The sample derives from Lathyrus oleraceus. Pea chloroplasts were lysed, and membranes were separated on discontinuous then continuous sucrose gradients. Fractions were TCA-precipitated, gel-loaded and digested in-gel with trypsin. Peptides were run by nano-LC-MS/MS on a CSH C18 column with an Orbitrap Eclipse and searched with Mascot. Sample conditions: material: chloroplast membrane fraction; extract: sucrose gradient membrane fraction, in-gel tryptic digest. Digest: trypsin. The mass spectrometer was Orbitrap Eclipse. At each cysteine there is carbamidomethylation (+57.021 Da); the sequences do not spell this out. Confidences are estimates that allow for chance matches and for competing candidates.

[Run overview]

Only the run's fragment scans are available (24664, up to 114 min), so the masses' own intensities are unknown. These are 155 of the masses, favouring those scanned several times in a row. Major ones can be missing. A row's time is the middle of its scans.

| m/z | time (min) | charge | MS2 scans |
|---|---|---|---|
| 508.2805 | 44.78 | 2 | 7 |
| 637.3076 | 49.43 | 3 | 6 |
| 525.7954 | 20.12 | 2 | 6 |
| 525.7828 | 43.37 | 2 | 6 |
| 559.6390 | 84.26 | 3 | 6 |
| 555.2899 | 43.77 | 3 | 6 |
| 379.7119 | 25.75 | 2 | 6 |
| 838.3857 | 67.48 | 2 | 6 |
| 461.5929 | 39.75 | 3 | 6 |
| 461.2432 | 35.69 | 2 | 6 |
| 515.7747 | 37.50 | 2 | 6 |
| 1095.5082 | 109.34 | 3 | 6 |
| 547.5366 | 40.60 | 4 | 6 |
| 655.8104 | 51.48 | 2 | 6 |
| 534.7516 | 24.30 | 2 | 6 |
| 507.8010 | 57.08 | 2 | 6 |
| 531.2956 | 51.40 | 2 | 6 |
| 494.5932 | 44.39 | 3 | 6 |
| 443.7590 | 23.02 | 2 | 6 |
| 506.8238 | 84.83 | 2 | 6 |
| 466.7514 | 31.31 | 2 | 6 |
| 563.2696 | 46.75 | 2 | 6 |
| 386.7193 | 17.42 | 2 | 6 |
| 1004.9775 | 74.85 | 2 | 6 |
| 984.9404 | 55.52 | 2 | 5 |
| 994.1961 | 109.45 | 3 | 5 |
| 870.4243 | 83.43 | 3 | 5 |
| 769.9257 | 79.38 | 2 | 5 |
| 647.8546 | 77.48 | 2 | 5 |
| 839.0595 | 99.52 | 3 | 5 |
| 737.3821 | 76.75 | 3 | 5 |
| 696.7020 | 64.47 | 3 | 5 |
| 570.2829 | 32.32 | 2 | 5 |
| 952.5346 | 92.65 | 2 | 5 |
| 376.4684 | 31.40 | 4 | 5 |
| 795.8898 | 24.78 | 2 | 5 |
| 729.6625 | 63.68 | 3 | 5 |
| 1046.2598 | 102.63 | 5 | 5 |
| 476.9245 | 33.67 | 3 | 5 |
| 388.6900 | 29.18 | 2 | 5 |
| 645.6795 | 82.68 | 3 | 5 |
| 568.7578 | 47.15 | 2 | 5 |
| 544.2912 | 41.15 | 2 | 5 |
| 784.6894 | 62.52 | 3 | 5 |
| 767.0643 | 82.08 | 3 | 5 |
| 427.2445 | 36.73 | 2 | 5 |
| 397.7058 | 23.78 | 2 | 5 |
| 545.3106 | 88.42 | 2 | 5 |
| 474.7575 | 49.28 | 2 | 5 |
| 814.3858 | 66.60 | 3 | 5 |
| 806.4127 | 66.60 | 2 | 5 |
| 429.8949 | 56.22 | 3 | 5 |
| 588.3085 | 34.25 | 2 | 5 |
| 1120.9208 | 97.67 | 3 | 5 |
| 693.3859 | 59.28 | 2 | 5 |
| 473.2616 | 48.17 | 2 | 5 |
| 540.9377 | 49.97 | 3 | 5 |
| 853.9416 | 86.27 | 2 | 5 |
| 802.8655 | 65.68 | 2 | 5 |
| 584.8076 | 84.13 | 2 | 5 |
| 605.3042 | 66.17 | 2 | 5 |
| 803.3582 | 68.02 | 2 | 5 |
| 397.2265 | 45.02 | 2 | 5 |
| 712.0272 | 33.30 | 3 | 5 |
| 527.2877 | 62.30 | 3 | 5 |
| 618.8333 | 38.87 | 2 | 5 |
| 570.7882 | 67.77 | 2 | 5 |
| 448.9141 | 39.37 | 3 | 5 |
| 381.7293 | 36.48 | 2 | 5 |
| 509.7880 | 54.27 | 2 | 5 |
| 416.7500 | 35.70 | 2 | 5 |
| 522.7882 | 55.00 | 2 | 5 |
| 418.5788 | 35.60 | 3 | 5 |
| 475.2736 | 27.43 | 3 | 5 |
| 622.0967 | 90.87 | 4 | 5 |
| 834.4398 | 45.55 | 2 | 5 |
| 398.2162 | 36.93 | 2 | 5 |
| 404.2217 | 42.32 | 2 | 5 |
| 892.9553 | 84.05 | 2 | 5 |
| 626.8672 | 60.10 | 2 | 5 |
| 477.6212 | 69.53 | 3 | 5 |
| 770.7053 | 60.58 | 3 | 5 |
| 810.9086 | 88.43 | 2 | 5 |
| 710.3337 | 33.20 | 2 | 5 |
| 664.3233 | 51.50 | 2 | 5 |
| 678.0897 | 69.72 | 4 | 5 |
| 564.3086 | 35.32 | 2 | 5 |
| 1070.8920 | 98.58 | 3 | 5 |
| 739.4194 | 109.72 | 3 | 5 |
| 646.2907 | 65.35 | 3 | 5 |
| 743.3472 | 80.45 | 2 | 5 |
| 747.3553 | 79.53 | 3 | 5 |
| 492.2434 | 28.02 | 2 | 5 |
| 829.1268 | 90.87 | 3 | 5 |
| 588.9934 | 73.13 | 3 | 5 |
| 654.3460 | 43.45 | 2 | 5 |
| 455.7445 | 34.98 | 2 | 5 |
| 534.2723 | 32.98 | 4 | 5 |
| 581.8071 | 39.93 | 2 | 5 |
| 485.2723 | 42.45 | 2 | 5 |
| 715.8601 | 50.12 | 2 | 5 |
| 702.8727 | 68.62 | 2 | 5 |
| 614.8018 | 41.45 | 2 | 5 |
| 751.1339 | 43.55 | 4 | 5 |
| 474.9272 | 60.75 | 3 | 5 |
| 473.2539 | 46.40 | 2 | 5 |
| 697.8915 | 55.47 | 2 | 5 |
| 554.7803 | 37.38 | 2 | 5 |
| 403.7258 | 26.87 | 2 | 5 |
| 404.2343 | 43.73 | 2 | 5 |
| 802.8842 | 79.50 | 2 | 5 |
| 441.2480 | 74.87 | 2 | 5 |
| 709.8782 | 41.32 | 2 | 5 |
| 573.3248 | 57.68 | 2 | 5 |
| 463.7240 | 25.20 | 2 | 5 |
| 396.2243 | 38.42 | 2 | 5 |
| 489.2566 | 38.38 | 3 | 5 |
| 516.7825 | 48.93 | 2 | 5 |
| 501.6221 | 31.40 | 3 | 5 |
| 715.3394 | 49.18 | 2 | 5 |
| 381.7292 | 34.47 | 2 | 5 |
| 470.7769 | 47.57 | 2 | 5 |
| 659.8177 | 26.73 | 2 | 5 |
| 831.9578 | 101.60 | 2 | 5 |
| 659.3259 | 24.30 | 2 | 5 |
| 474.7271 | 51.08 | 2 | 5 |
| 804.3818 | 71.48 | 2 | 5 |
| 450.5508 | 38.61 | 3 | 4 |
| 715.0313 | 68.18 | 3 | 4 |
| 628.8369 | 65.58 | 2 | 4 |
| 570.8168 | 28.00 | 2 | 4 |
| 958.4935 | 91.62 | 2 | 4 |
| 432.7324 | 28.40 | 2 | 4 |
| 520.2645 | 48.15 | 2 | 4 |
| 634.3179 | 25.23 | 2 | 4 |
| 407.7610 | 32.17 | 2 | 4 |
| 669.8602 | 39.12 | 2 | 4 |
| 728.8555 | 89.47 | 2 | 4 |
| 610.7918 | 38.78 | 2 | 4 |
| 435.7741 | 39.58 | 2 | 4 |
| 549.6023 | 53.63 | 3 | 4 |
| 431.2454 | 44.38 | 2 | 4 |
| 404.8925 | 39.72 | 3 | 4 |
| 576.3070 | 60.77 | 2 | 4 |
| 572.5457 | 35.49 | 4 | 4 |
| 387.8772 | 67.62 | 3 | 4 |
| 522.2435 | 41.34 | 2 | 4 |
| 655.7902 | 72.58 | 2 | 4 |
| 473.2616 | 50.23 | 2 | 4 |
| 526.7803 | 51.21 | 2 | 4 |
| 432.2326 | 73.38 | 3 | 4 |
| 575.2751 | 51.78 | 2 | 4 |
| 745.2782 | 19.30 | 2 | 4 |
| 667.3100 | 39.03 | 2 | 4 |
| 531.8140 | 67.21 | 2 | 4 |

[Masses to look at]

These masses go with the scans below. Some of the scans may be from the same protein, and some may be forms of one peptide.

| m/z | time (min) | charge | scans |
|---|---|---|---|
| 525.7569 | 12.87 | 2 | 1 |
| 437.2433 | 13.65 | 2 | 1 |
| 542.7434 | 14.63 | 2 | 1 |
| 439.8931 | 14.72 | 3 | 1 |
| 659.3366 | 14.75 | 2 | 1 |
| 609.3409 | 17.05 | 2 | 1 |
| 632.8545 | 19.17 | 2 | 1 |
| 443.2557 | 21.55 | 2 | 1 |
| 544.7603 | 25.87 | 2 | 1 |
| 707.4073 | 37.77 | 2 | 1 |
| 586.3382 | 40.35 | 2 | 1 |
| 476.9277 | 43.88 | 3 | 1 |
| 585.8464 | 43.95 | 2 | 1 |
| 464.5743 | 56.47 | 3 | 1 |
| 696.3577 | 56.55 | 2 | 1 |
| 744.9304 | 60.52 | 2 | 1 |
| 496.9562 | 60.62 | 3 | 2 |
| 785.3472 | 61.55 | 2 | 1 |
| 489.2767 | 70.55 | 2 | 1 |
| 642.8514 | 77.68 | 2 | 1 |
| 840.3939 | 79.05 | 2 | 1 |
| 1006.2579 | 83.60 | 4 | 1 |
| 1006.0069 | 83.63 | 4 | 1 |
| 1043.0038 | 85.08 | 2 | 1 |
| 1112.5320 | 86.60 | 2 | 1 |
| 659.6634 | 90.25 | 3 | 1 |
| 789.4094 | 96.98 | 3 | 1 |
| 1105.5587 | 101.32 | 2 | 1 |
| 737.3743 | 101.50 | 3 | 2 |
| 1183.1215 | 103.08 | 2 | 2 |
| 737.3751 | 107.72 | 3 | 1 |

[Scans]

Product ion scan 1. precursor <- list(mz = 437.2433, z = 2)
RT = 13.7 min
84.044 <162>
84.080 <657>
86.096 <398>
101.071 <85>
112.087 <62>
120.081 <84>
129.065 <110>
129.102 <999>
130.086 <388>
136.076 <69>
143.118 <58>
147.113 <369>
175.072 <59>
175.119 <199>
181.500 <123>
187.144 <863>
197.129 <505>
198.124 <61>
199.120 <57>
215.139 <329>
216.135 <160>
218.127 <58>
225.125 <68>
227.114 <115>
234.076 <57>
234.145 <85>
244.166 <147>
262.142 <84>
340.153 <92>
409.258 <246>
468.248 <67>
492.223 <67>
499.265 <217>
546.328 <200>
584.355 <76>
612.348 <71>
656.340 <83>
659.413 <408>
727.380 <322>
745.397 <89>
Suggested sequence: AGVRDLDK (99%)
Source protein: NAD(P)-binding domain-containing protein (KIW84_041239, A0A9D4X7J3)
Peak annotations:
Imm-K-NH3: 84.080
Imm-L/I: 86.096
a2: 101.071
Imm-R-NH3: 112.087
b2: 129.065
y1-H2O: 129.102
y1-NH3: 130.086
y1: 147.113
y2: 262.142
b5: 499.265
a6: 584.355
b6: 612.348
b7: 727.380

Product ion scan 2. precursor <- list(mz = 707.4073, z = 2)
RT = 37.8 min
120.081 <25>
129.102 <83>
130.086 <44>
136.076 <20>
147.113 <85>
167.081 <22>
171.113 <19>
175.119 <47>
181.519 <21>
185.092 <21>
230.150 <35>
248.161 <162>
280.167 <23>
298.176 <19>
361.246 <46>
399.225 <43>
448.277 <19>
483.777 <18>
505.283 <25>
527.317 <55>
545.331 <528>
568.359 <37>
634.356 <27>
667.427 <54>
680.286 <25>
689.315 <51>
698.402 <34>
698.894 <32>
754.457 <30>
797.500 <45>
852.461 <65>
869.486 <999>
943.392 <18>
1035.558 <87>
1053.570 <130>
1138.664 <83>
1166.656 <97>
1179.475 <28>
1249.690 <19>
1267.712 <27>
Suggested sequence: RLAQVVSDPSLTK (99%)
Source protein: Protochlorophyllide reductase, chloroplastic (3PCR, Q01289)
Peak annotations:
y1-H2O: 129.102
y1-NH3: 130.086
y1: 147.113
internal PS-H2O: 167.081
internal PS: 185.092
y2-H2O: 230.150
y2: 248.161
internal PSL-H2O: 280.167
internal PSL: 298.176
y3: 361.246
internal PSLT: 399.225
y4: 448.277
b9²⁺: 483.777
y5-H2O: 527.317
y5: 545.331
b5: 568.359
b12²⁺: 634.356
b6: 667.427
parent-H2O²⁺: 698.402
parent-NH3²⁺: 698.894
b7: 754.457
b8-NH3: 852.461
b8: 869.486
b10-H2O: 1035.558
b10: 1053.570
a11: 1138.664
b11: 1166.656
b12-H2O: 1249.690
b12: 1267.712

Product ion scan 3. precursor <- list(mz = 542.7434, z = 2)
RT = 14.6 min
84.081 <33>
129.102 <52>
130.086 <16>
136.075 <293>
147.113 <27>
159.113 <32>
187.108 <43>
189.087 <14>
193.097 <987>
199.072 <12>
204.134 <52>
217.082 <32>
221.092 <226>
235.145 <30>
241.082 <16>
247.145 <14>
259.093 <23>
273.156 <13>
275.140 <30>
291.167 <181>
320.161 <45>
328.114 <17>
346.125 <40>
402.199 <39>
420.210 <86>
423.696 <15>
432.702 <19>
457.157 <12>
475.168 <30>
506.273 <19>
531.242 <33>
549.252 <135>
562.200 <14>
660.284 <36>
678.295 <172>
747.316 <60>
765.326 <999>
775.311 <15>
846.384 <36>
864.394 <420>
Suggested sequence: GYVSEEESGK (99%)
Source protein: Protochlorophyllide reductase, chloroplastic (3PCR, Q01289)
Peak annotations:
Imm-K-NH3: 84.081
y1-H2O: 129.102
y1-NH3: 130.086
Imm-Y: 136.075
y1: 147.113
y2-NH3: 187.108
internal SE-CO: 189.087
a2: 193.097
internal SE-H2O: 199.072
y2: 204.134
internal SE: 217.082
b2: 221.092
internal EE-H2O: 241.082
internal EE: 259.093
y3-H2O: 273.156
y3: 291.167
b3: 320.161
internal SEE-H2O: 328.114
internal SEE: 346.125
y4-H2O: 402.199
y4: 420.210
y8-H2O²⁺: 423.696
y8²⁺: 432.702
internal SEEE: 475.168
y5-H2O: 531.242
y5: 549.252
y6-H2O: 660.284
y6: 678.295
y7-H2O: 747.316
y7: 765.326
y8-H2O: 846.384
y8: 864.394

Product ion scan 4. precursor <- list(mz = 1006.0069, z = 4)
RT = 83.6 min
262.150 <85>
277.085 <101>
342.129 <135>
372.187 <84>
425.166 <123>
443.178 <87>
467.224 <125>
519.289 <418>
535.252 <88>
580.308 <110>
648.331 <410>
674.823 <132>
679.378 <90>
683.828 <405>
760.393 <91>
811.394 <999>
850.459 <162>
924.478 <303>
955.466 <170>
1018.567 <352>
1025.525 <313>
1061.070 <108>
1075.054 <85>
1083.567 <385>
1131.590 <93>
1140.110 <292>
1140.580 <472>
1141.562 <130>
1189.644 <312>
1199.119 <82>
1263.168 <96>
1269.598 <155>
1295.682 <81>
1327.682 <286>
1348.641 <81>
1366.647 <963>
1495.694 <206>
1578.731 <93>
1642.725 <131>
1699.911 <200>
Suggested sequence: SGINYTIIRPGGLKNDPPTGNIVM(ox)EPEDTLYEGSISR at M+1 (90%)
Source protein: NAD(P)-binding domain-containing protein (KIW84_041239, A0A9D4X7J3)
Peak annotations:
y2: 262.150
internal M(ox)E: 277.085
internal PED: 342.129
b4: 372.187
internal PEDT: 443.178
internal PPTGN: 467.224
y5: 519.289
b5: 535.252
internal PPTGNI: 580.308
y6: 648.331
y12-H2O²⁺: 674.823
y12²⁺: 683.828
y7: 811.394
b16²⁺: 850.459
y8: 924.478
b9: 1018.567
y9: 1025.525
b21-NH3²⁺: 1075.054
b21²⁺: 1083.567
b22-NH3²⁺: 1131.590
b22²⁺: 1140.110
b23²⁺: 1189.644
b24²⁺: 1263.168
y11: 1269.598
b25²⁺: 1327.682
y12-H2O: 1348.641
y12: 1366.647
y13: 1495.694
y14-CH4SO: 1578.731
y14: 1642.725
b16: 1699.911

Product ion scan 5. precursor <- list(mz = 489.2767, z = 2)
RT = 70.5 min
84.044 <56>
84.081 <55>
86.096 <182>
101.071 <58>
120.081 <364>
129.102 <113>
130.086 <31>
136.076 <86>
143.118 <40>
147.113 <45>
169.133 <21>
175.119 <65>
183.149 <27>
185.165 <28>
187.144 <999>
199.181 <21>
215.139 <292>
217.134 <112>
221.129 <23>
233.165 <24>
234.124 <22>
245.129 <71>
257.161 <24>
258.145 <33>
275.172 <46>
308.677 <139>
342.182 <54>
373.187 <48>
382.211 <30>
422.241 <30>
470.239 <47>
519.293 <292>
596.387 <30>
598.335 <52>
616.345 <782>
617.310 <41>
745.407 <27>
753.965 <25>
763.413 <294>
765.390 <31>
Suggested sequence: TLFPPFQK (99%)
Source protein: Protochlorophyllide reductase, chloroplastic (3PCR, Q01289)
Peak annotations:
Imm-Q-NH3: 84.044
Imm-K-NH3: 84.081
Imm-L/I: 86.096
Imm-Q: 101.071
Imm-F: 120.081
y1-H2O: 129.102
y1-NH3: 130.086
y1: 147.113
a2: 187.144
b2: 215.139
internal FP-CO: 217.134
internal FP: 245.129
y2-H2O: 257.161
y2-NH3: 258.145
y2: 275.172
y5²⁺: 308.677
internal FPP: 342.182
internal PFQ: 373.187
y6²⁺: 382.211
y3: 422.241
internal PPFQ: 470.239
y4: 519.293
y5: 616.345
y6: 763.413

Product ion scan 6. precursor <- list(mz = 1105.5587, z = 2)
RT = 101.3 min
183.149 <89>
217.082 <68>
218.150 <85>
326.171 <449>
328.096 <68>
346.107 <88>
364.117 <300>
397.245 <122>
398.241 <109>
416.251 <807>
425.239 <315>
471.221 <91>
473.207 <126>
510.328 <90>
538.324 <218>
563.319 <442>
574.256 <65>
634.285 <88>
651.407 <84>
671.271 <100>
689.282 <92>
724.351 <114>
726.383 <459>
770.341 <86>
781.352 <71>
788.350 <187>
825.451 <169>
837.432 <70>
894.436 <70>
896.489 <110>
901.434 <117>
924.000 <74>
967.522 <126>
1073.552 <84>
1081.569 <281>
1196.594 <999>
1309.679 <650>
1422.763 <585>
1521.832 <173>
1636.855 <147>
Suggested sequence: SEM(ox)PLDVLIN(deam)NAAVYFPTAK (95%)
Source protein: Protochlorophyllide reductase, chloroplastic (3PCR, Q01289)
Peak annotations:
b2: 217.082
y2: 218.150
internal PLD: 326.171
b3-H2O: 346.107
b3: 364.117
y4-H2O: 398.241
y4: 416.251
internal PLDV: 425.239
internal M(ox)PLD: 473.207
internal PLDVL: 538.324
y5: 563.319
b5: 574.256
internal PLDVLI: 651.407
b6-H2O: 671.271
b6: 689.282
b7-CH4SO: 724.351
y6: 726.383
b7-H2O: 770.341
b7: 788.350
y7: 825.451
b8-CH4SO: 837.432
y8: 896.489
b8: 901.434
y17²⁺: 924.000
y9: 967.522
parent-CH4SO²⁺: 1073.552
y10: 1081.569
y11: 1196.594
y12: 1309.679
y13: 1422.763
y14: 1521.832
y15: 1636.855

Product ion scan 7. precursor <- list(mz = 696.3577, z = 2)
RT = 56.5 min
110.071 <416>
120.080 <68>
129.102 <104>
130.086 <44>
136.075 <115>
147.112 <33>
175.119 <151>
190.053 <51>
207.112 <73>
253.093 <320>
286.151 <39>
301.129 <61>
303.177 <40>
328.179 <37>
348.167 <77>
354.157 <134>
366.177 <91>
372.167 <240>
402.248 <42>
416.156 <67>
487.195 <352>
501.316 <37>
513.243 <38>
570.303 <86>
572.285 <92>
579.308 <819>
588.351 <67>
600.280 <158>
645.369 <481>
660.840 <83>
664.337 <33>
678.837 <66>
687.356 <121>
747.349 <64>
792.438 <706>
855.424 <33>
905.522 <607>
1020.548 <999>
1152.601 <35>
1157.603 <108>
Suggested sequence: AYHDLFGSVVQR (99%)
Source protein: NAD(P)-binding domain-containing protein (KIW84_041239, A0A9D4X7J3)
Peak annotations:
Imm-H: 110.071
Imm-F: 120.080
Imm-Y: 136.075
y1: 175.119
a2: 207.112
internal HD: 253.093
y2-NH3: 286.151
internal YH: 301.129
y2: 303.177
b3-H2O: 354.157
internal HDL: 366.177
b3: 372.167
y3: 402.248
internal YHD: 416.156
b4: 487.195
y4: 501.316
internal HDLF: 513.243
y10-H2O²⁺: 570.303
a5: 572.285
y10²⁺: 579.308
y5: 588.351
b5: 600.280
y6: 645.369
y11²⁺: 660.840
parent-H2O²⁺: 687.356
b6: 747.349
y7: 792.438
y8: 905.522
y9: 1020.548
y10: 1157.603

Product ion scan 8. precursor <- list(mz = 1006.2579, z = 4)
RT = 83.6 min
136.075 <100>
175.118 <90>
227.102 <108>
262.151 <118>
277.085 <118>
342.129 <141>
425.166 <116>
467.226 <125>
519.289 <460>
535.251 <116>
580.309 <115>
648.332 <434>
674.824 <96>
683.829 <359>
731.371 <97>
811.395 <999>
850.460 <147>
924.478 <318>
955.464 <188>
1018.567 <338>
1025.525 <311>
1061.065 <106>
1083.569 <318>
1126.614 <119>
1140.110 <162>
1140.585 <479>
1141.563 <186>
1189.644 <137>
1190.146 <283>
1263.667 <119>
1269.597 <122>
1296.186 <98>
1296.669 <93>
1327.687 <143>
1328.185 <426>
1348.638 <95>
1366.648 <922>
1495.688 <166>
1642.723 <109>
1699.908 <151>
Suggested sequence: SGINYTIIRPGGLKNDPPTGNIVM(ox)EPEDTLYEGSISR at M+2 (90%)
Source protein: NAD(P)-binding domain-containing protein (KIW84_041239, A0A9D4X7J3)
Peak annotations:
Imm-Y: 136.075
y1: 175.118
internal EP: 227.102
y2: 262.151
internal M(ox)E: 277.085
internal PED: 342.129
internal PPTGN: 467.226
y5: 519.289
b5: 535.251
internal PPTGNI: 580.309
y6: 648.332
y12-H2O²⁺: 674.824
y12²⁺: 683.829
b7-H2O: 731.371
y7: 811.395
b16²⁺: 850.460
y8: 924.478
b9: 1018.567
y9: 1025.525
b21²⁺: 1083.569
b22²⁺: 1140.110
b23²⁺: 1189.644
b23²⁺ iso1: 1190.146
y11: 1269.597
b25²⁺: 1327.687
b25²⁺ iso1: 1328.185
y12-H2O: 1348.638
y12: 1366.648
y13: 1495.688
y14: 1642.723
b16: 1699.908

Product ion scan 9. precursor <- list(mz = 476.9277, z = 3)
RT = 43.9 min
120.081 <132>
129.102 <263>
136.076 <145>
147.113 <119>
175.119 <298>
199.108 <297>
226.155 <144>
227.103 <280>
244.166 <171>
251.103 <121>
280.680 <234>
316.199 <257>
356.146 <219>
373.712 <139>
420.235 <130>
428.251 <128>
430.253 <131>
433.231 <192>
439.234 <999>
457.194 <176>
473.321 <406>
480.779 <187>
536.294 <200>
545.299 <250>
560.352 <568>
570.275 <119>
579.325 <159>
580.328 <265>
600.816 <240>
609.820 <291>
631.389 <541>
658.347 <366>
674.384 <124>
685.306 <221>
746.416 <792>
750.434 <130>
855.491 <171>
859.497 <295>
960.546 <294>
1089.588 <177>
Suggested sequence: LPEETLDASGLKR (99%)
Source protein: L-ascorbate peroxidase (KIW84_051045, A0A9D4WNG5)
Peak annotations:
y1: 175.119
internal PE-CO: 199.108
internal PE: 227.103
y5²⁺: 280.680
y6²⁺: 316.199
internal PEE: 356.146
y7²⁺: 373.712
y8²⁺: 430.253
y12³⁺: 439.234
internal PEET: 457.194
y4: 473.321
y9²⁺: 480.779
y10-H2O²⁺: 536.294
y10²⁺: 545.299
y5: 560.352
b5: 570.275
y11-H2O²⁺: 600.816
y11²⁺: 609.820
y6: 631.389
y12²⁺: 658.347
internal PEETLD: 685.306
y7: 746.416
y8: 859.497
y9: 960.546
y10: 1089.588

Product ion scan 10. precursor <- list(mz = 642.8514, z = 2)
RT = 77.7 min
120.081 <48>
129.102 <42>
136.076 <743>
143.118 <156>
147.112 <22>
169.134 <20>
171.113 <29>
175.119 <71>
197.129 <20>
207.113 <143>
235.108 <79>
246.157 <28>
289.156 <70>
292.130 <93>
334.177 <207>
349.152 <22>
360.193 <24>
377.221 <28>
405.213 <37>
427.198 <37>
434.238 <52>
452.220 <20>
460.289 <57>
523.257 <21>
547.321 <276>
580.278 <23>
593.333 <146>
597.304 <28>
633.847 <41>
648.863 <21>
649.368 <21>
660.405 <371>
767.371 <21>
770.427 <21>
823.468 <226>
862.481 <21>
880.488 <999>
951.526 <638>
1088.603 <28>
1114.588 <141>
Suggested sequence: GLYAGYLSTLAR (99%)
Source protein: Uncharacterized protein (KIW84_055675, A0A9D4X133)
Peak annotations:
Imm-Y: 136.076
a2: 143.118
b2: 171.113
y1: 175.119
internal YA-CO: 207.113
internal YA: 235.108
y2: 246.157
internal YAG: 292.130
b3: 334.177
a4: 377.221
b4: 405.213
y4: 460.289
y5: 547.321
parent-H2O²⁺: 633.847
y6: 660.405
y7: 823.468
y8-H2O: 862.481
y8: 880.488
y9: 951.526
y10: 1114.588

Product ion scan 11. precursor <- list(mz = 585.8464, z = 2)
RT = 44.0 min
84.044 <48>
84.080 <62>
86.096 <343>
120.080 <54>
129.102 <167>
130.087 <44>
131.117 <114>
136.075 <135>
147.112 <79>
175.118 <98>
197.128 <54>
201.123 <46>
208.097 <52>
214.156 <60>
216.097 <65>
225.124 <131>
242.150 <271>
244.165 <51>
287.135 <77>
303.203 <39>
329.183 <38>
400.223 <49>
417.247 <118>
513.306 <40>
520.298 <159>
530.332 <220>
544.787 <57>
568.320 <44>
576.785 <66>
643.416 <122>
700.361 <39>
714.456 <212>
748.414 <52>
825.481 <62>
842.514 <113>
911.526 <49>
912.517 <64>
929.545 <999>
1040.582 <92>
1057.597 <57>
Suggested sequence: IQSQAILNGVK (99%)
Source protein: Uncharacterized protein (KIW84_055675, A0A9D4X133)
Peak annotations:
Imm-Q-NH3: 84.044
Imm-K-NH3: 84.080
Imm-L/I: 86.096
y1-H2O: 129.102
y1-NH3: 130.087
y1: 147.112
a2: 214.156
internal QS: 216.097
b2-NH3: 225.124
b2: 242.150
internal SQA: 287.135
y3: 303.203
b3: 329.183
y4-NH3: 400.223
y4: 417.247
y5-NH3: 513.306
y10-H2O²⁺: 520.298
y5: 530.332
y6: 643.416
y7: 714.456
y8-NH3: 825.481
y8: 842.514
y9-H2O: 911.526
y9-NH3: 912.517
y9: 929.545
y10-NH3: 1040.582
y10: 1057.597

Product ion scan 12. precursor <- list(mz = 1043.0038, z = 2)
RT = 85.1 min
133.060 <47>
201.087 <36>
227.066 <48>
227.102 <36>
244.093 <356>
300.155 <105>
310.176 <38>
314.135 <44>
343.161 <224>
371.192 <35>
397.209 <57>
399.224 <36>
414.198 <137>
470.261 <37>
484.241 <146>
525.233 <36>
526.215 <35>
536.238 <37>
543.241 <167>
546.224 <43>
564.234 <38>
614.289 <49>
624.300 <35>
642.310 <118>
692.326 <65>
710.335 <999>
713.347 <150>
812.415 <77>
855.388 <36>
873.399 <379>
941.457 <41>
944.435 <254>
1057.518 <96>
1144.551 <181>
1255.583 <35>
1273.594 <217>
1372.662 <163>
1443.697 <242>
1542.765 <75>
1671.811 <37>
Suggested sequence: DQVAEVAVESLAYPESSYK (99%)
Source protein: NAD(P)-binding domain-containing protein (KIW84_041239, A0A9D4X7J3)
Peak annotations:
internal AE: 201.087
b2-NH3: 227.066
internal PE: 227.102
b2: 244.093
internal VAE: 300.155
y2: 310.176
internal PES: 314.135
b3: 343.161
internal AEVA: 371.192
y3: 397.209
internal VAEV: 399.224
b4: 414.198
y4: 484.241
b5-H2O: 525.233
b5-NH3: 526.215
b5: 543.241
b6-H2O: 624.300
b6: 642.310
y6-H2O: 692.326
y6: 710.335
b7: 713.347
b8: 812.415
y7-H2O: 855.388
y7: 873.399
b9: 941.457
y8: 944.435
y9: 1057.518
y10: 1144.551
y11-H2O: 1255.583
y11: 1273.594
y12: 1372.662
y13: 1443.697
y14: 1542.765
y15: 1671.811

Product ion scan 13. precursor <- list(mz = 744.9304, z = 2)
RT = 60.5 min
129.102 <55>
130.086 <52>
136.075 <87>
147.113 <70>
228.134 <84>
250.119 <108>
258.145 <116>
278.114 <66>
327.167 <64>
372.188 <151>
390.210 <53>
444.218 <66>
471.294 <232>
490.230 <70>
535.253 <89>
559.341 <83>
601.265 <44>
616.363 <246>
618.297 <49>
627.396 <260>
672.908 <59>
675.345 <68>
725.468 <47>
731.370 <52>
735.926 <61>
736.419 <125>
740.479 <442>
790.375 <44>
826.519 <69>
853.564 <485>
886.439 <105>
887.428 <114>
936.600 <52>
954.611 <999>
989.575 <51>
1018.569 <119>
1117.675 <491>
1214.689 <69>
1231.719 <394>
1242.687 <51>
Suggested sequence: SGINYTIIRPGGLK (99%)
Source protein: NAD(P)-binding domain-containing protein (KIW84_041239, A0A9D4X7J3)
Peak annotations:
y1-H2O: 129.102
y1-NH3: 130.086
Imm-Y: 136.075
y1: 147.113
internal IN: 228.134
internal NY-CO: 250.119
b3: 258.145
internal NY: 278.114
b4: 372.188
y5: 471.294
b5: 535.253
y10²⁺: 559.341
y11²⁺: 616.363
y6: 627.396
y12²⁺: 672.908
b7-H2O: 731.370
parent-H2O²⁺: 735.926
parent-NH3²⁺: 736.419
y7: 740.479
y8: 853.564
y9-H2O: 936.600
y9: 954.611
b9: 1018.569
y10: 1117.675
y11-NH3: 1214.689
y11: 1231.719

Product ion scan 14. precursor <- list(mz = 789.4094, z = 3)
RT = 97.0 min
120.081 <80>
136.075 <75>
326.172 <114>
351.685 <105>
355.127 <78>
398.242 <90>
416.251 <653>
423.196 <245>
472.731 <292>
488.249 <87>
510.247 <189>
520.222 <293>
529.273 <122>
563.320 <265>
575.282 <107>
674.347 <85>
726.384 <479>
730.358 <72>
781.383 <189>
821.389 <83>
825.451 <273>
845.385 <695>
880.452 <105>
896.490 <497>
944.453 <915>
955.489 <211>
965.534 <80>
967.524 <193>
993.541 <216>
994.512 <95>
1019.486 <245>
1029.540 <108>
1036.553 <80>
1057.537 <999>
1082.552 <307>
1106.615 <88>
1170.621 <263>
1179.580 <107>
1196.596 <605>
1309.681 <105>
Against scan 6, the neutral mass is about 156.10 Da heavier. Shared peaks include scan 6's y4, y5, y6, y7, y8, y9, y11 and y12. Shifted by that mass: that scan's b3 to 520.222 (b4 here), b5 to 730.358 (b6 here), b6 to 845.385 (b7 here), b7 to 944.453 (b8 here), b8 to 1057.537 (b9 here).
Suggested sequence: RSEM(ox)PLDVLINN(deam)AAVYFPTAK (95%)
Source protein: Protochlorophyllide reductase, chloroplastic (3PCR, Q01289)
Peak annotations:
Imm-F: 120.081
Imm-Y: 136.075
internal PLD: 326.172
y4-H2O: 398.242
y4: 416.251
b7²⁺: 423.196
b8²⁺: 472.731
b4: 520.222
b9²⁺: 529.273
y5: 563.320
y6: 726.384
b6: 730.358
b7-CH4SO: 781.383
y7: 825.451
b7: 845.385
b8-CH4SO: 880.452
y8: 896.490
b8: 944.453
y9: 967.524
b9-CH4SO: 993.541
a9: 1029.540
b9: 1057.537
y10: 1082.552
b10: 1170.621
y11-NH3: 1179.580
y11: 1196.596
y12: 1309.681

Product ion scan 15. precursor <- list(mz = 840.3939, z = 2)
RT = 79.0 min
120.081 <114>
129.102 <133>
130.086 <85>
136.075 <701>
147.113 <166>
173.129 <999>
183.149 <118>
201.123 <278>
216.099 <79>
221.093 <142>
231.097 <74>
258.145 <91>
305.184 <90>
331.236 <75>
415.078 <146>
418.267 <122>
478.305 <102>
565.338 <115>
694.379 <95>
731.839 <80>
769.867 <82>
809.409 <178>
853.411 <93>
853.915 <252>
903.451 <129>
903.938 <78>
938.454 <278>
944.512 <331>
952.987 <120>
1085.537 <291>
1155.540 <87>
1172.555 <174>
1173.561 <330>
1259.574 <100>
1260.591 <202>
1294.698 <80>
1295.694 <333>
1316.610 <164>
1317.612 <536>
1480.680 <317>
Suggested sequence: SIYGSSFEDESFALK (99%)
Source protein: Peptidyl-prolyl cis-trans isomerase (KIW84_030765, A0A9D5AUD9)
Peak annotations:
Imm-F: 120.081
y1-H2O: 129.102
y1-NH3: 130.086
Imm-Y: 136.075
y1: 147.113
a2: 173.129
b2: 201.123
internal YG: 221.093
y3: 331.236
y4: 478.305
y5: 565.338
y6: 694.379
y7: 809.409
y8: 938.454
y10: 1172.555
y12: 1316.610

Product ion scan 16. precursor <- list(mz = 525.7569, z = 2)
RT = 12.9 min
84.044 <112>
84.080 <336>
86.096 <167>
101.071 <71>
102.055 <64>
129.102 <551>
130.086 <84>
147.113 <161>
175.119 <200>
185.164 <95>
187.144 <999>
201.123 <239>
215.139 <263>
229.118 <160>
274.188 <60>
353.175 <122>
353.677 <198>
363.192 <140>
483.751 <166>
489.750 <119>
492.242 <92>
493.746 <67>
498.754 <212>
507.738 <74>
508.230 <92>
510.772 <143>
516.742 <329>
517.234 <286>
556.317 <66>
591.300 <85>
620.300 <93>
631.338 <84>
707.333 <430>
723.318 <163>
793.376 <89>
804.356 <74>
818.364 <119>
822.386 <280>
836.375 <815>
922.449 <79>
Suggested sequence: TLESQETSR (99%)
Source protein: Peptidyl-prolyl cis-trans isomerase (KIW84_030765, A0A9D5AUD9)
Peak annotations:
Imm-E-H2O: 84.044
Imm-L/I: 86.096
Imm-Q: 101.071
Imm-E: 102.055
y1: 175.119
a2: 187.144
b2: 215.139
y4: 492.242
y5: 620.300
y6: 707.333
y7-H2O: 818.364
y7: 836.375

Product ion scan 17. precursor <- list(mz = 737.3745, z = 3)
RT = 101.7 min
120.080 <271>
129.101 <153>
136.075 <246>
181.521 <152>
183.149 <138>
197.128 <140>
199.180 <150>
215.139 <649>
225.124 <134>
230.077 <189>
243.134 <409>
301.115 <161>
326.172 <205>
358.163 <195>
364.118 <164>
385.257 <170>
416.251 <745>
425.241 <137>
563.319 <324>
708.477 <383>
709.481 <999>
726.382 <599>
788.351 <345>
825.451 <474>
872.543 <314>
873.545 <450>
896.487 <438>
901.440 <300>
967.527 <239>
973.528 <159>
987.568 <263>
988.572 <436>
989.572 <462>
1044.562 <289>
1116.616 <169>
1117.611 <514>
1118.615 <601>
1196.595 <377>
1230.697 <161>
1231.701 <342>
The same neutral mass as scan 6, at another charge and at about the same time. Recurring here: scan 6's b8, y4, y5, y6, y7, y8, y9 and y11.
Suggested sequence: SEM(ox)PLDVLIN(deam)NAAVYFPTAK (55%); alternatively SEM(ox)PLDVLINN(deam)AAVYFPTAK (40%)
The doubt is over which residue is modified.
Source protein: Protochlorophyllide reductase, chloroplastic (3PCR, Q01289)
Peak annotations for the first candidate:
Imm-F: 120.080
y1-H2O: 129.101
Imm-Y: 136.075
internal N(deam)NA: 301.115
internal PLD: 326.172
b3: 364.118
y4: 416.251
internal PLDV: 425.241
y5: 563.319
y6: 726.382
b7: 788.351
y7: 825.451
y8: 896.487
b8: 901.440
y9: 967.527
y11: 1196.595

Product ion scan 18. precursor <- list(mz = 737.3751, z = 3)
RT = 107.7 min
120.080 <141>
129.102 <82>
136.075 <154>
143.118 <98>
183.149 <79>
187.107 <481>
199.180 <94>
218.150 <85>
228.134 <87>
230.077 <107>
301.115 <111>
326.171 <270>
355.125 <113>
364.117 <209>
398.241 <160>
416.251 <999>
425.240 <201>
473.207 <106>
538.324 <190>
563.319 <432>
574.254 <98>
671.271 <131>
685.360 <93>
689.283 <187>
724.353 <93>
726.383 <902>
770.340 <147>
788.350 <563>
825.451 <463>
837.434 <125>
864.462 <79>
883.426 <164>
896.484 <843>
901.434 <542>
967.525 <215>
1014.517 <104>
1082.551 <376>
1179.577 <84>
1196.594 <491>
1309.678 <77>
Same neutral mass as scan 6, in a different charge state, but 6 min later. A modification may sit on another residue here, which would move the fragments between the two sites. Recurring here: that scan's y4, y5, y6, y7, y8, y9, y11 and y12.
Suggested sequence: SEM(ox)PLDVLINN(deam)AAVYFPTAK (95%); alternatively SEM(ox)PLDVLIN(deam)NAAVYFPTAK (5%)
The doubt is over which residue is modified.
Source protein: Protochlorophyllide reductase, chloroplastic (3PCR, Q01289)
Peak annotations for the first candidate:
Imm-F: 120.080
y1-H2O: 129.102
Imm-Y: 136.075
y2: 218.150
internal IN: 228.134
internal NN(deam): 230.077
internal NN(deam)A: 301.115
internal PLD: 326.171
b3: 364.117
y4-H2O: 398.241
y4: 416.251
internal PLDV: 425.240
internal M(ox)PLD: 473.207
internal PLDVL: 538.324
y5: 563.319
b5: 574.254
b6-H2O: 671.271
b6: 689.283
b7-CH4SO: 724.353
y6: 726.383
b7-H2O: 770.340
b7: 788.350
y7: 825.451
b8-CH4SO: 837.434
b8-H2O: 883.426
y8: 896.484
b8: 901.434
y9: 967.525
b9: 1014.517
y10: 1082.551
y11-NH3: 1179.577
y11: 1196.594
y12: 1309.678

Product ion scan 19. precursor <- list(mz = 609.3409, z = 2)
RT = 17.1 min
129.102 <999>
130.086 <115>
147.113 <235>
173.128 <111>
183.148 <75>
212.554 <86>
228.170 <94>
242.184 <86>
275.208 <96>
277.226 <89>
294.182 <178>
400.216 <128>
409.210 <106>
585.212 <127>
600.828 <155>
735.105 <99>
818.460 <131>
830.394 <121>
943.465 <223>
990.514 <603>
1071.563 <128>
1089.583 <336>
Suggested sequence: KVGDDDLSLKK (99%)
Source protein: NAD(P)-binding domain-containing protein (KIW84_041239, A0A9D4X7J3)
Peak annotations:
y1-H2O: 129.102
y1-NH3: 130.086
y1: 147.113
b2: 228.170
y2: 275.208
b4: 400.216
parent-NH3²⁺: 600.828
y7: 818.460
b8: 830.394
b9: 943.465
y9: 990.514
b10: 1071.563
y10: 1089.583

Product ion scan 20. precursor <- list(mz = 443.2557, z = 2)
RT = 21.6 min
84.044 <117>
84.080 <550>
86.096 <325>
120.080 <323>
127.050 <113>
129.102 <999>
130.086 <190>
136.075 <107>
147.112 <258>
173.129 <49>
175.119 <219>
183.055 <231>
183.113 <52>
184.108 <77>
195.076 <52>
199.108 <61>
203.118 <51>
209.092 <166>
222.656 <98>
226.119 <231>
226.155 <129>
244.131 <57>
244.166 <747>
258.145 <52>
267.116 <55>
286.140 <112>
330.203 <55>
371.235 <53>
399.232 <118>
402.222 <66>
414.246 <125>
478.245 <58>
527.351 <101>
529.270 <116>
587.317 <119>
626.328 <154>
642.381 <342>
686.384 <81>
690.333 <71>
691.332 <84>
Suggested sequence: DKN(deam)GLLPK (98%)
Source protein: Peroxygenase 5 (KIW84_061258, A0A9D5A3Y6)
Peak annotations:
Imm-K-NH3: 84.080
Imm-L/I: 86.096
y1-H2O: 129.102
y1-NH3: 130.086
y1: 147.112
b2-H2O: 226.119
y2-H2O: 226.155
b2: 244.131
y2: 244.166
internal N(deam)GL: 286.140
y5: 527.351
b5: 529.270
y6: 642.381

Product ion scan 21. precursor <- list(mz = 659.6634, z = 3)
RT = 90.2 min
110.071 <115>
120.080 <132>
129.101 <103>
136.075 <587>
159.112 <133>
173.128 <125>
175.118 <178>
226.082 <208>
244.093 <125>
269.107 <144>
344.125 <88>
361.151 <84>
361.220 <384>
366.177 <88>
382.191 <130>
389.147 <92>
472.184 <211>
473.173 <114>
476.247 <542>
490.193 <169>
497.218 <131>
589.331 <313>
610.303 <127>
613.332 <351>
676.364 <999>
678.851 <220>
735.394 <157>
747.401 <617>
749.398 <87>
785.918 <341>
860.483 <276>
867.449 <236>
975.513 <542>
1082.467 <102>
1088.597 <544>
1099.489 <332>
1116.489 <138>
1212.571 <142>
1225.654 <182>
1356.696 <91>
Suggested sequence: ENYTIMHLDLASLDSVR (99%)
Source protein: Protochlorophyllide reductase, chloroplastic (3PCR, Q01289)
Peak annotations:
Imm-H: 110.071
Imm-Y: 136.075
y1: 175.118
b2-H2O: 226.082
b2: 244.093
internal MH: 269.107
y3: 361.220
internal HLD: 366.177
internal IMH: 382.191
b3-H2O: 389.147
y4: 476.247
b4-H2O: 490.193
internal MHLD: 497.218
y5: 589.331
y11²⁺: 613.332
y6: 676.364
y12²⁺: 678.851
y13²⁺: 735.394
y7: 747.401
y14²⁺: 785.918
y8: 860.483
y15²⁺: 867.449
y9: 975.513
y10: 1088.597
b9-H2O: 1099.489
b10-H2O: 1212.571
y11: 1225.654
y12: 1356.696

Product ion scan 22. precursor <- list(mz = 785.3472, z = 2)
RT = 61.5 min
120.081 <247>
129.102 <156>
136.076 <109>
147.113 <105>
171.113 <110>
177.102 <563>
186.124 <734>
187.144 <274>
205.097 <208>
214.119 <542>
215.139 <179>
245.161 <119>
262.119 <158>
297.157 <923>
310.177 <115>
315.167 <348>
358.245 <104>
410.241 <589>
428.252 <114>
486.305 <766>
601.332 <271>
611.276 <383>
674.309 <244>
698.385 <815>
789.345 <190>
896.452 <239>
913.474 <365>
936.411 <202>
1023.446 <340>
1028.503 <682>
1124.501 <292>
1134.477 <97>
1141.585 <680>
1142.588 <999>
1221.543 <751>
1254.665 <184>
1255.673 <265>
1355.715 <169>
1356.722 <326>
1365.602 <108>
Suggested sequence: GFGSPTSFDNSYYK (99%)
Source protein: L-ascorbate peroxidase (KIW84_051045, A0A9D4WNG5)
Peak annotations:
Imm-F: 120.081
y1-H2O: 129.102
Imm-Y: 136.076
y1: 147.113
a2: 177.102
b2: 205.097
b3: 262.119
y2: 310.177
y10²⁺: 611.276
y5: 674.309
y6: 789.345
y7: 936.411
y8: 1023.446
y9: 1124.501
y10: 1221.543
y12: 1365.602

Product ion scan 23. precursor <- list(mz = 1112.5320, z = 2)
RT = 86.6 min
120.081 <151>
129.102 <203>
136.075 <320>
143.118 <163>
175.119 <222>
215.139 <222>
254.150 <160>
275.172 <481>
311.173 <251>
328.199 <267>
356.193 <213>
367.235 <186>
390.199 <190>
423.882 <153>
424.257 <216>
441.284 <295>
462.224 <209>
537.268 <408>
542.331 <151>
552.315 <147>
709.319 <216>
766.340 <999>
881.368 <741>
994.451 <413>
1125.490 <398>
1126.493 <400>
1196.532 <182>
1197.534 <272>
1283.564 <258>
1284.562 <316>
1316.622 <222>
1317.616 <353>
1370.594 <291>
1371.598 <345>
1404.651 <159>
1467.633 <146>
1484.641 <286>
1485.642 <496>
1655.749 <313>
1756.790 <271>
Suggested sequence: GLAGGLTGLNSSAMIDGGDFDGAK (99%)
Source protein: Protochlorophyllide reductase, chloroplastic (3PCR, Q01289)
Peak annotations:
Imm-F: 120.081
y1-H2O: 129.102
a2: 143.118
internal LT: 215.139
y3: 275.172
a5: 328.199
b5: 356.193
y4: 390.199
y5: 537.268
b7-H2O: 552.315
y7: 709.319
y8: 766.340
y9: 881.368
y10: 994.451
y11: 1125.490
y11 iso1: 1126.493
y12: 1196.532
y13: 1283.564
y13 iso1: 1284.562
y14: 1370.594
y14 iso1: 1371.598
y15: 1484.641
y15 iso1: 1485.642

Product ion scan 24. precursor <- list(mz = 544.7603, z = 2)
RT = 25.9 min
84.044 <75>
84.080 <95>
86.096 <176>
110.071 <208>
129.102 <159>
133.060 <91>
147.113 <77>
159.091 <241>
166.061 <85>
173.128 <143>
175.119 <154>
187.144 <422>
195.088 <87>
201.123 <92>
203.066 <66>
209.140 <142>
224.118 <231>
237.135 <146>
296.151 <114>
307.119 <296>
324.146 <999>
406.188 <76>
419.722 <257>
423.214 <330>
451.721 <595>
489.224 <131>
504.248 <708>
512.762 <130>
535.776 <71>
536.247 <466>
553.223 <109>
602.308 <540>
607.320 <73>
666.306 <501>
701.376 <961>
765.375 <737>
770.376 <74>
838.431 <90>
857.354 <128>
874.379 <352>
Suggested sequence: WHVIM(ox)ACR (99%)
Source protein: Protochlorophyllide reductase, chloroplastic (3PCR, Q01289)
Peak annotations:
Imm-L/I: 86.096
Imm-H: 110.071
Imm-W: 159.091
y1: 175.119
internal HV-CO: 209.140
internal HV: 237.135
a2: 296.151
b2: 324.146
y3: 406.188
y7-CH4SO²⁺: 419.722
b3: 423.214
y7²⁺: 451.721
y4-CH4SO: 489.224
parent-CH4SO²⁺: 512.762
parent-NH3²⁺: 536.247
y4: 553.223
y5-CH4SO: 602.308
y5: 666.306
y6-CH4SO: 701.376
y6: 765.375
y7-CH4SO: 838.431

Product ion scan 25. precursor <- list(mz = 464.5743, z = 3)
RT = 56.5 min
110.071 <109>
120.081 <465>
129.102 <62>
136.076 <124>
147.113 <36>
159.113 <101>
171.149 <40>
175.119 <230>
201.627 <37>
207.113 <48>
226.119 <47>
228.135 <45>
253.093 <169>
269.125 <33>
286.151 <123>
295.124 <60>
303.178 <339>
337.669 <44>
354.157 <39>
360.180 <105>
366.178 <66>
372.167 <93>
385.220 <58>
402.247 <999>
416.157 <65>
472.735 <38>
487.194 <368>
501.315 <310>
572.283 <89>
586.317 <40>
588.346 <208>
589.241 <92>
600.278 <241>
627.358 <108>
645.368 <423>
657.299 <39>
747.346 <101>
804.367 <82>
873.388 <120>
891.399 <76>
The same neutral mass as scan 7, in a different charge state and at about the same time. The peaks in common include that scan's b5, b6, y1, y2, y3, y4, y5 and y6.
Suggested sequence: AYHDLFGSVVQR (99%)
Source protein: NAD(P)-binding domain-containing protein (KIW84_041239, A0A9D4X7J3)
Peak annotations:
Imm-H: 110.071
Imm-F: 120.081
Imm-Y: 136.076
y1: 175.119
y3²⁺: 201.627
a2: 207.113
internal VQ: 228.135
internal HD: 253.093
y2-NH3: 286.151
y2: 303.178
b3-H2O: 354.157
internal HDL: 366.178
b3: 372.167
y3-NH3: 385.220
y3: 402.247
internal YHD: 416.157
b4: 487.194
y4: 501.315
a5: 572.283
y5: 588.346
b5: 600.278
y6-H2O: 627.358
y6: 645.368
b6: 747.346
b7: 804.367
b8-H2O: 873.388
b8: 891.399

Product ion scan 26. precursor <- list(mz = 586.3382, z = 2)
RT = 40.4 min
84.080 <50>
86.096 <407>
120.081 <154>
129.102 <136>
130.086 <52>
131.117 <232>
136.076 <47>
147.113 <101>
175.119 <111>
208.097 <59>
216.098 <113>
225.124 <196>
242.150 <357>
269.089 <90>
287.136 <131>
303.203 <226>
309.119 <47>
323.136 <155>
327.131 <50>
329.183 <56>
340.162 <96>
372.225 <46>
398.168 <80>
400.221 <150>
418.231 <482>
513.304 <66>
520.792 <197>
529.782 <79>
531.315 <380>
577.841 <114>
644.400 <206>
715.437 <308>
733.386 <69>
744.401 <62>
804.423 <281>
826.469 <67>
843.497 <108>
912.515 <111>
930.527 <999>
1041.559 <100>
Compared with scan 11, the neutral mass is about 0.98 Da heavier. The peaks in common include scan 11's b2, b3, y1 and y3. Moved by the same mass: that scan's y4 to 418.231, y5 to 531.315, y6 to 644.400, y7 to 715.437, y8 to 843.497.
Suggested sequence: IQSQAILN(deam)GVK (99%)
Source protein: Uncharacterized protein (KIW84_055675, A0A9D4X133)
Peak annotations:
Imm-K-NH3: 84.080
Imm-L/I: 86.096
y1-H2O: 129.102
y1-NH3: 130.086
y1: 147.113
internal QS: 216.098
b2-NH3: 225.124
b2: 242.150
internal SQA: 287.136
y3: 303.203
b3: 329.183
y4-H2O: 400.221
y4: 418.231
y10-H2O²⁺: 520.792
y5: 531.315
y6: 644.400
y7: 715.437
y8-NH3: 826.469
y8: 843.497
y9-H2O: 912.515
y9: 930.527
y10-NH3: 1041.559

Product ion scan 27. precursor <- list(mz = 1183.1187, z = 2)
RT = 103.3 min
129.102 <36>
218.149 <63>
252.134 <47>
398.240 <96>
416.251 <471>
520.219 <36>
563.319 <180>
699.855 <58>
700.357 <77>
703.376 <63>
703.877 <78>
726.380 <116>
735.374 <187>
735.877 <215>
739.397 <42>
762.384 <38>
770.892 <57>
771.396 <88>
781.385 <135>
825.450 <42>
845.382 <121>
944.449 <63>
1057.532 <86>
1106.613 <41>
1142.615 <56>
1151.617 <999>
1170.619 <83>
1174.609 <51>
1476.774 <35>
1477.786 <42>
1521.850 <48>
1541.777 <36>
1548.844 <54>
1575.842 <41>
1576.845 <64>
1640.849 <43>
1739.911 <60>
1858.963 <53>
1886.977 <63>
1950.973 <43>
Against scan 14, the neutral mass is about 0.98 Da lighter. Shared peaks include scan 14's b7, b8, b9, b10, y4, y5, y6 and y7.
Suggested sequence: RSEM(ox)PLDVLINNAAVYFPTAK (99%)
Source protein: Protochlorophyllide reductase, chloroplastic (3PCR, Q01289)
Peak annotations:
y1-H2O: 129.102
y2: 218.149
y4-H2O: 398.240
y4: 416.251
b4: 520.219
y5: 563.319
b12²⁺: 699.855
b12²⁺ iso1: 700.357
y6: 726.380
b13²⁺: 735.374
b13²⁺ iso1: 735.877
b14-NH3²⁺: 762.384
b14²⁺: 770.892
b14²⁺ iso1: 771.396
b7-CH4SO: 781.385
y7: 825.450
b7: 845.382
b8: 944.449
b9: 1057.532
b10-CH4SO: 1106.613
b10: 1170.619
parent-NH3²⁺: 1174.609
b14-CH4SO: 1476.774
b14-CH4SO iso1: 1477.786
b15-CH4SO: 1575.842
b15-CH4SO iso1: 1576.845

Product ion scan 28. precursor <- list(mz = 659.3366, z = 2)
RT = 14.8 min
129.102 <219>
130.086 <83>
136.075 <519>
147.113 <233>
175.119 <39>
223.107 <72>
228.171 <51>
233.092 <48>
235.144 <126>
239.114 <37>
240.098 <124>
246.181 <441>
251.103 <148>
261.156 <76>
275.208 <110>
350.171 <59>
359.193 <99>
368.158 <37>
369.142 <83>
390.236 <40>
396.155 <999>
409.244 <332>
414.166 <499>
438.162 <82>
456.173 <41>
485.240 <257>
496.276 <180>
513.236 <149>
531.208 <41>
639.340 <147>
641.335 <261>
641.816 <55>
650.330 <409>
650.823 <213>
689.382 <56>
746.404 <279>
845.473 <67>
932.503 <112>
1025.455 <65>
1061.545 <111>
Suggested sequence: QQESVGGIEDKK (99%)
Source protein: Peroxygenase 5 (KIW84_061258, A0A9D5A3Y6)
Peak annotations:
y1-H2O: 129.102
y1-NH3: 130.086
y1: 147.113
b2-H2O: 239.114
b2-NH3: 240.098
y2: 275.208
b3-H2O: 368.158
b3-NH3: 369.142
y3: 390.236
b4-NH3: 456.173
parent-H2O²⁺: 650.330
parent-NH3²⁺: 650.823
y6: 689.382
y7: 746.404
y8: 845.473
y9: 932.503
b10-H2O: 1025.455
y10: 1061.545

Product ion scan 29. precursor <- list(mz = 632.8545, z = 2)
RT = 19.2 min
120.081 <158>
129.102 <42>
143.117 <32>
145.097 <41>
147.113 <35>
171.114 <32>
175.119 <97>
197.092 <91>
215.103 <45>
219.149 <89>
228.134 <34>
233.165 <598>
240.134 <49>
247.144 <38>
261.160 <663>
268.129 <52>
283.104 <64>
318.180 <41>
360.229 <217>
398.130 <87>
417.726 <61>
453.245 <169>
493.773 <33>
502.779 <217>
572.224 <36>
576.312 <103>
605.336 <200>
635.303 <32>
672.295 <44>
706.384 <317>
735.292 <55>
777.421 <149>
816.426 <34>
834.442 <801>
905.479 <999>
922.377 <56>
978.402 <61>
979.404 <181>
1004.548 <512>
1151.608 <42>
Suggested sequence: IFVAGATGSTGKR (99%)
Source protein: NAD(P)-binding domain-containing protein (KIW84_041239, A0A9D4X7J3)
Peak annotations:
Imm-F: 120.081
internal VA-CO: 143.117
internal VA: 171.114
y1: 175.119
internal FV-CO: 219.149
internal VAG: 228.134
a2: 233.165
internal FV: 247.144
b2: 261.160
internal FVA: 318.180
b3: 360.229
y9²⁺: 417.726
y10²⁺: 453.245
y11-H2O²⁺: 493.773
y11²⁺: 502.779
y12²⁺: 576.312
y6: 605.336
y7: 706.384
y8: 777.421
y9-H2O: 816.426
y9: 834.442
b10: 905.479
y11: 1004.548
y12: 1151.608

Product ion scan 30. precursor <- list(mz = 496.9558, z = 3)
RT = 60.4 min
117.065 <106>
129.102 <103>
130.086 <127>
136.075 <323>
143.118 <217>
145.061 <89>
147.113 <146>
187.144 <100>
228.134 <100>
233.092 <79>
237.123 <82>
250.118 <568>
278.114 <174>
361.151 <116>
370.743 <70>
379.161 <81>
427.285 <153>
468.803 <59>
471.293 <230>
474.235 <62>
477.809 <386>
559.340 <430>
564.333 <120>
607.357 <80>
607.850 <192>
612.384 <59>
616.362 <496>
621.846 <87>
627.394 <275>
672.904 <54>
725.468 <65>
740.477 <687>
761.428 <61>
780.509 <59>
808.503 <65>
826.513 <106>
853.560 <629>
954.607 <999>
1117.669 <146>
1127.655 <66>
Same neutral mass as scan 13, in a different charge state and at about the same time. Recurring here: scan 13's y6, y7, y8, y9, y10, y10²⁺, y11²⁺ and y12²⁺.
Suggested sequence: SGINYTIIRPGGLK (99%)
Source protein: NAD(P)-binding domain-containing protein (KIW84_041239, A0A9D4X7J3)
Peak annotations:
a2: 117.065
y1-H2O: 129.102
y1-NH3: 130.086
Imm-Y: 136.075
b2: 145.061
y1: 147.113
internal IN: 228.134
internal NY-CO: 250.118
internal NY: 278.114
internal NYT-H2O: 361.151
y7²⁺: 370.743
internal NYT: 379.161
y8²⁺: 427.285
y9-H2O²⁺: 468.803
y5: 471.293
y9²⁺: 477.809
y10²⁺: 559.340
y11-H2O²⁺: 607.357
y11-NH3²⁺: 607.850
y11²⁺: 616.362
y6: 627.394
y12²⁺: 672.904
y7: 740.477
y8: 853.560
y9: 954.607
y10: 1117.669

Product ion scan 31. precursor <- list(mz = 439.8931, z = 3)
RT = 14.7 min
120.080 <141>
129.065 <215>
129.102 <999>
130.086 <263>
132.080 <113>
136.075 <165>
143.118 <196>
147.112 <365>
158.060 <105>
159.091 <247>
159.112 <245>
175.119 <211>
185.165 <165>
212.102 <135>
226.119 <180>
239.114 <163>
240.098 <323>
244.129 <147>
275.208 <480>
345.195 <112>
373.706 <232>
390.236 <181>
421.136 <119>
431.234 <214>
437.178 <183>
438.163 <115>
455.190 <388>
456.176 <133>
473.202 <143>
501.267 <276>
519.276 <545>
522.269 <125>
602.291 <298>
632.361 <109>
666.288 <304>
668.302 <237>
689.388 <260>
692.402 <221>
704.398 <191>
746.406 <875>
Same neutral mass as scan 28, at another charge and at about the same time. Recurring here: that scan's y1, y2, y3, y6 and y7.
Suggested sequence: QQESVGGIEDKK (99%)
Source protein: Peroxygenase 5 (KIW84_061258, A0A9D5A3Y6)
Peak annotations:
y1-H2O: 129.102
y1-NH3: 130.086
y1: 147.112
b2-H2O: 239.114
b2-NH3: 240.098
internal DK: 244.129
y2: 275.208
y6²⁺: 345.195
y7²⁺: 373.706
y3: 390.236
b4-H2O: 455.190
b4-NH3: 456.176
b4: 473.202
y4-H2O: 501.267
y4: 519.276
y10-H2O²⁺: 522.269
y5: 632.361
b7-H2O: 668.302
y6: 689.388
y7: 746.406

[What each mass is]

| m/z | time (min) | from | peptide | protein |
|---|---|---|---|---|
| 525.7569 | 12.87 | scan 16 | TLESQETSR | Peptidyl-prolyl cis-trans isomerase (A0A9D5AUD9) |
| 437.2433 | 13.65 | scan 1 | AGVRDLDK | NAD(P)-binding domain-containing protein (A0A9D4X7J3) |
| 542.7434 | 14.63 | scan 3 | GYVSEEESGK | 3PCR |
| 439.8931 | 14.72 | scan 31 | QQESVGGIEDKK | Peroxygenase 5 (A0A9D5A3Y6) |
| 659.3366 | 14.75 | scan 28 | QQESVGGIEDKK | Peroxygenase 5 (A0A9D5A3Y6) |
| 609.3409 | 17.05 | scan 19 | KVGDDDLSLKK | NAD(P)-binding domain-containing protein (A0A9D4X7J3) |
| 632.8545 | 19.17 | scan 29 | IFVAGATGSTGKR | NAD(P)-binding domain-containing protein (A0A9D4X7J3) |
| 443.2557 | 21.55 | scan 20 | DKN(deam)GLLPK | Peroxygenase 5 (A0A9D5A3Y6) |
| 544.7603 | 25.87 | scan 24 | WHVIM(ox)ACR | 3PCR |
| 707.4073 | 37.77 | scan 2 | RLAQVVSDPSLTK | 3PCR |
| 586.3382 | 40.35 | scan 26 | IQSQAILN(deam)GVK | Uncharacterized protein (A0A9D4X133) |
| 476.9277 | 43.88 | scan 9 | LPEETLDASGLKR | L-ascorbate peroxidase (A0A9D4WNG5) |
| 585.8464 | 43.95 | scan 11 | IQSQAILNGVK | Uncharacterized protein (A0A9D4X133) |
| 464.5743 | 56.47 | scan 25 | AYHDLFGSVVQR | NAD(P)-binding domain-containing protein (A0A9D4X7J3) |
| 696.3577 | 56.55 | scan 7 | AYHDLFGSVVQR | NAD(P)-binding domain-containing protein (A0A9D4X7J3) |
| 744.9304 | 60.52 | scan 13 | SGINYTIIRPGGLK | NAD(P)-binding domain-containing protein (A0A9D4X7J3) |
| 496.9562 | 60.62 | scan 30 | SGINYTIIRPGGLK | NAD(P)-binding domain-containing protein (A0A9D4X7J3) |
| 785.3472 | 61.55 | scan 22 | GFGSPTSFDNSYYK | L-ascorbate peroxidase (A0A9D4WNG5) |
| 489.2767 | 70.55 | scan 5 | TLFPPFQK | 3PCR |
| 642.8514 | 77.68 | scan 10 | GLYAGYLSTLAR | Uncharacterized protein (A0A9D4X133) |
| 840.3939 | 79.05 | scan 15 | SIYGSSFEDESFALK | Peptidyl-prolyl cis-trans isomerase (A0A9D5AUD9) |
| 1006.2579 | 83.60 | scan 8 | SGINYTIIRPGGLKNDPPTGNIVM(ox)EPEDTLYEGSISR at M+2 | NAD(P)-binding domain-containing protein (A0A9D4X7J3) |
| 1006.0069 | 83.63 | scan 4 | SGINYTIIRPGGLKNDPPTGNIVM(ox)EPEDTLYEGSISR at M+1 | NAD(P)-binding domain-containing protein (A0A9D4X7J3) |
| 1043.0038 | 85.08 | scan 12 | DQVAEVAVESLAYPESSYK | NAD(P)-binding domain-containing protein (A0A9D4X7J3) |
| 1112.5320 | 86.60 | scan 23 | GLAGGLTGLNSSAMIDGGDFDGAK | 3PCR |
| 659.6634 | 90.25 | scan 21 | ENYTIMHLDLASLDSVR | 3PCR |
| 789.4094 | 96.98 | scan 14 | RSEM(ox)PLDVLINN(deam)AAVYFPTAK | 3PCR |
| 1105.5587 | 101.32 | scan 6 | SEM(ox)PLDVLIN(deam)NAAVYFPTAK | 3PCR |
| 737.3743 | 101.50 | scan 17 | SEM(ox)PLDVLIN(deam)NAAVYFPTAK (site uncertain) | 3PCR |
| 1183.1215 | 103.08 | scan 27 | RSEM(ox)PLDVLINNAAVYFPTAK | 3PCR |
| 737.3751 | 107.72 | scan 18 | SEM(ox)PLDVLINN(deam)AAVYFPTAK (site uncertain) | 3PCR |

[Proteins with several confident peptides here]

- Scans 1, 4, 7, 8, 12, 13, 19, 25, 29 and 30: 7 peptides of NAD(P)-binding domain-containing protein (KIW84_041239, A0A9D4X7J3). These scans cover residues 47-57, 59-71, 85-92, 211-266 and 280-291 of its 291 residues.
- Scans 2, 3, 5, 6, 14, 17, 18, 21, 23, 24 and 27: 8 peptides of Protochlorophyllide reductase, chloroplastic (3PCR, Q01289). These scans cover residues 112-119, 136-152, 160-180, 249-272, 323-330 and 335-357 of its 399 residues.
- Scans 9 and 22: 2 peptides of L-ascorbate peroxidase (KIW84_051045, A0A9D4WNG5). These scans cover residues 209-221 and 246-259 of its 325 residues.
- Scans 10, 11 and 26: 2 peptides of Uncharacterized protein (KIW84_055675, A0A9D4X133). These scans cover residues 53-63 and 199-210 of its 392 residues.
- Scans 15 and 16: 2 peptides of Peptidyl-prolyl cis-trans isomerase (KIW84_030765, A0A9D5AUD9). These scans cover residues 176-190 and 240-248 of its 268 residues.
- Scans 20, 28 and 31: 2 peptides of Peroxygenase 5 (KIW84_061258, A0A9D5A3Y6). These scans cover residues 13-24 and 174-181 of its 207 residues.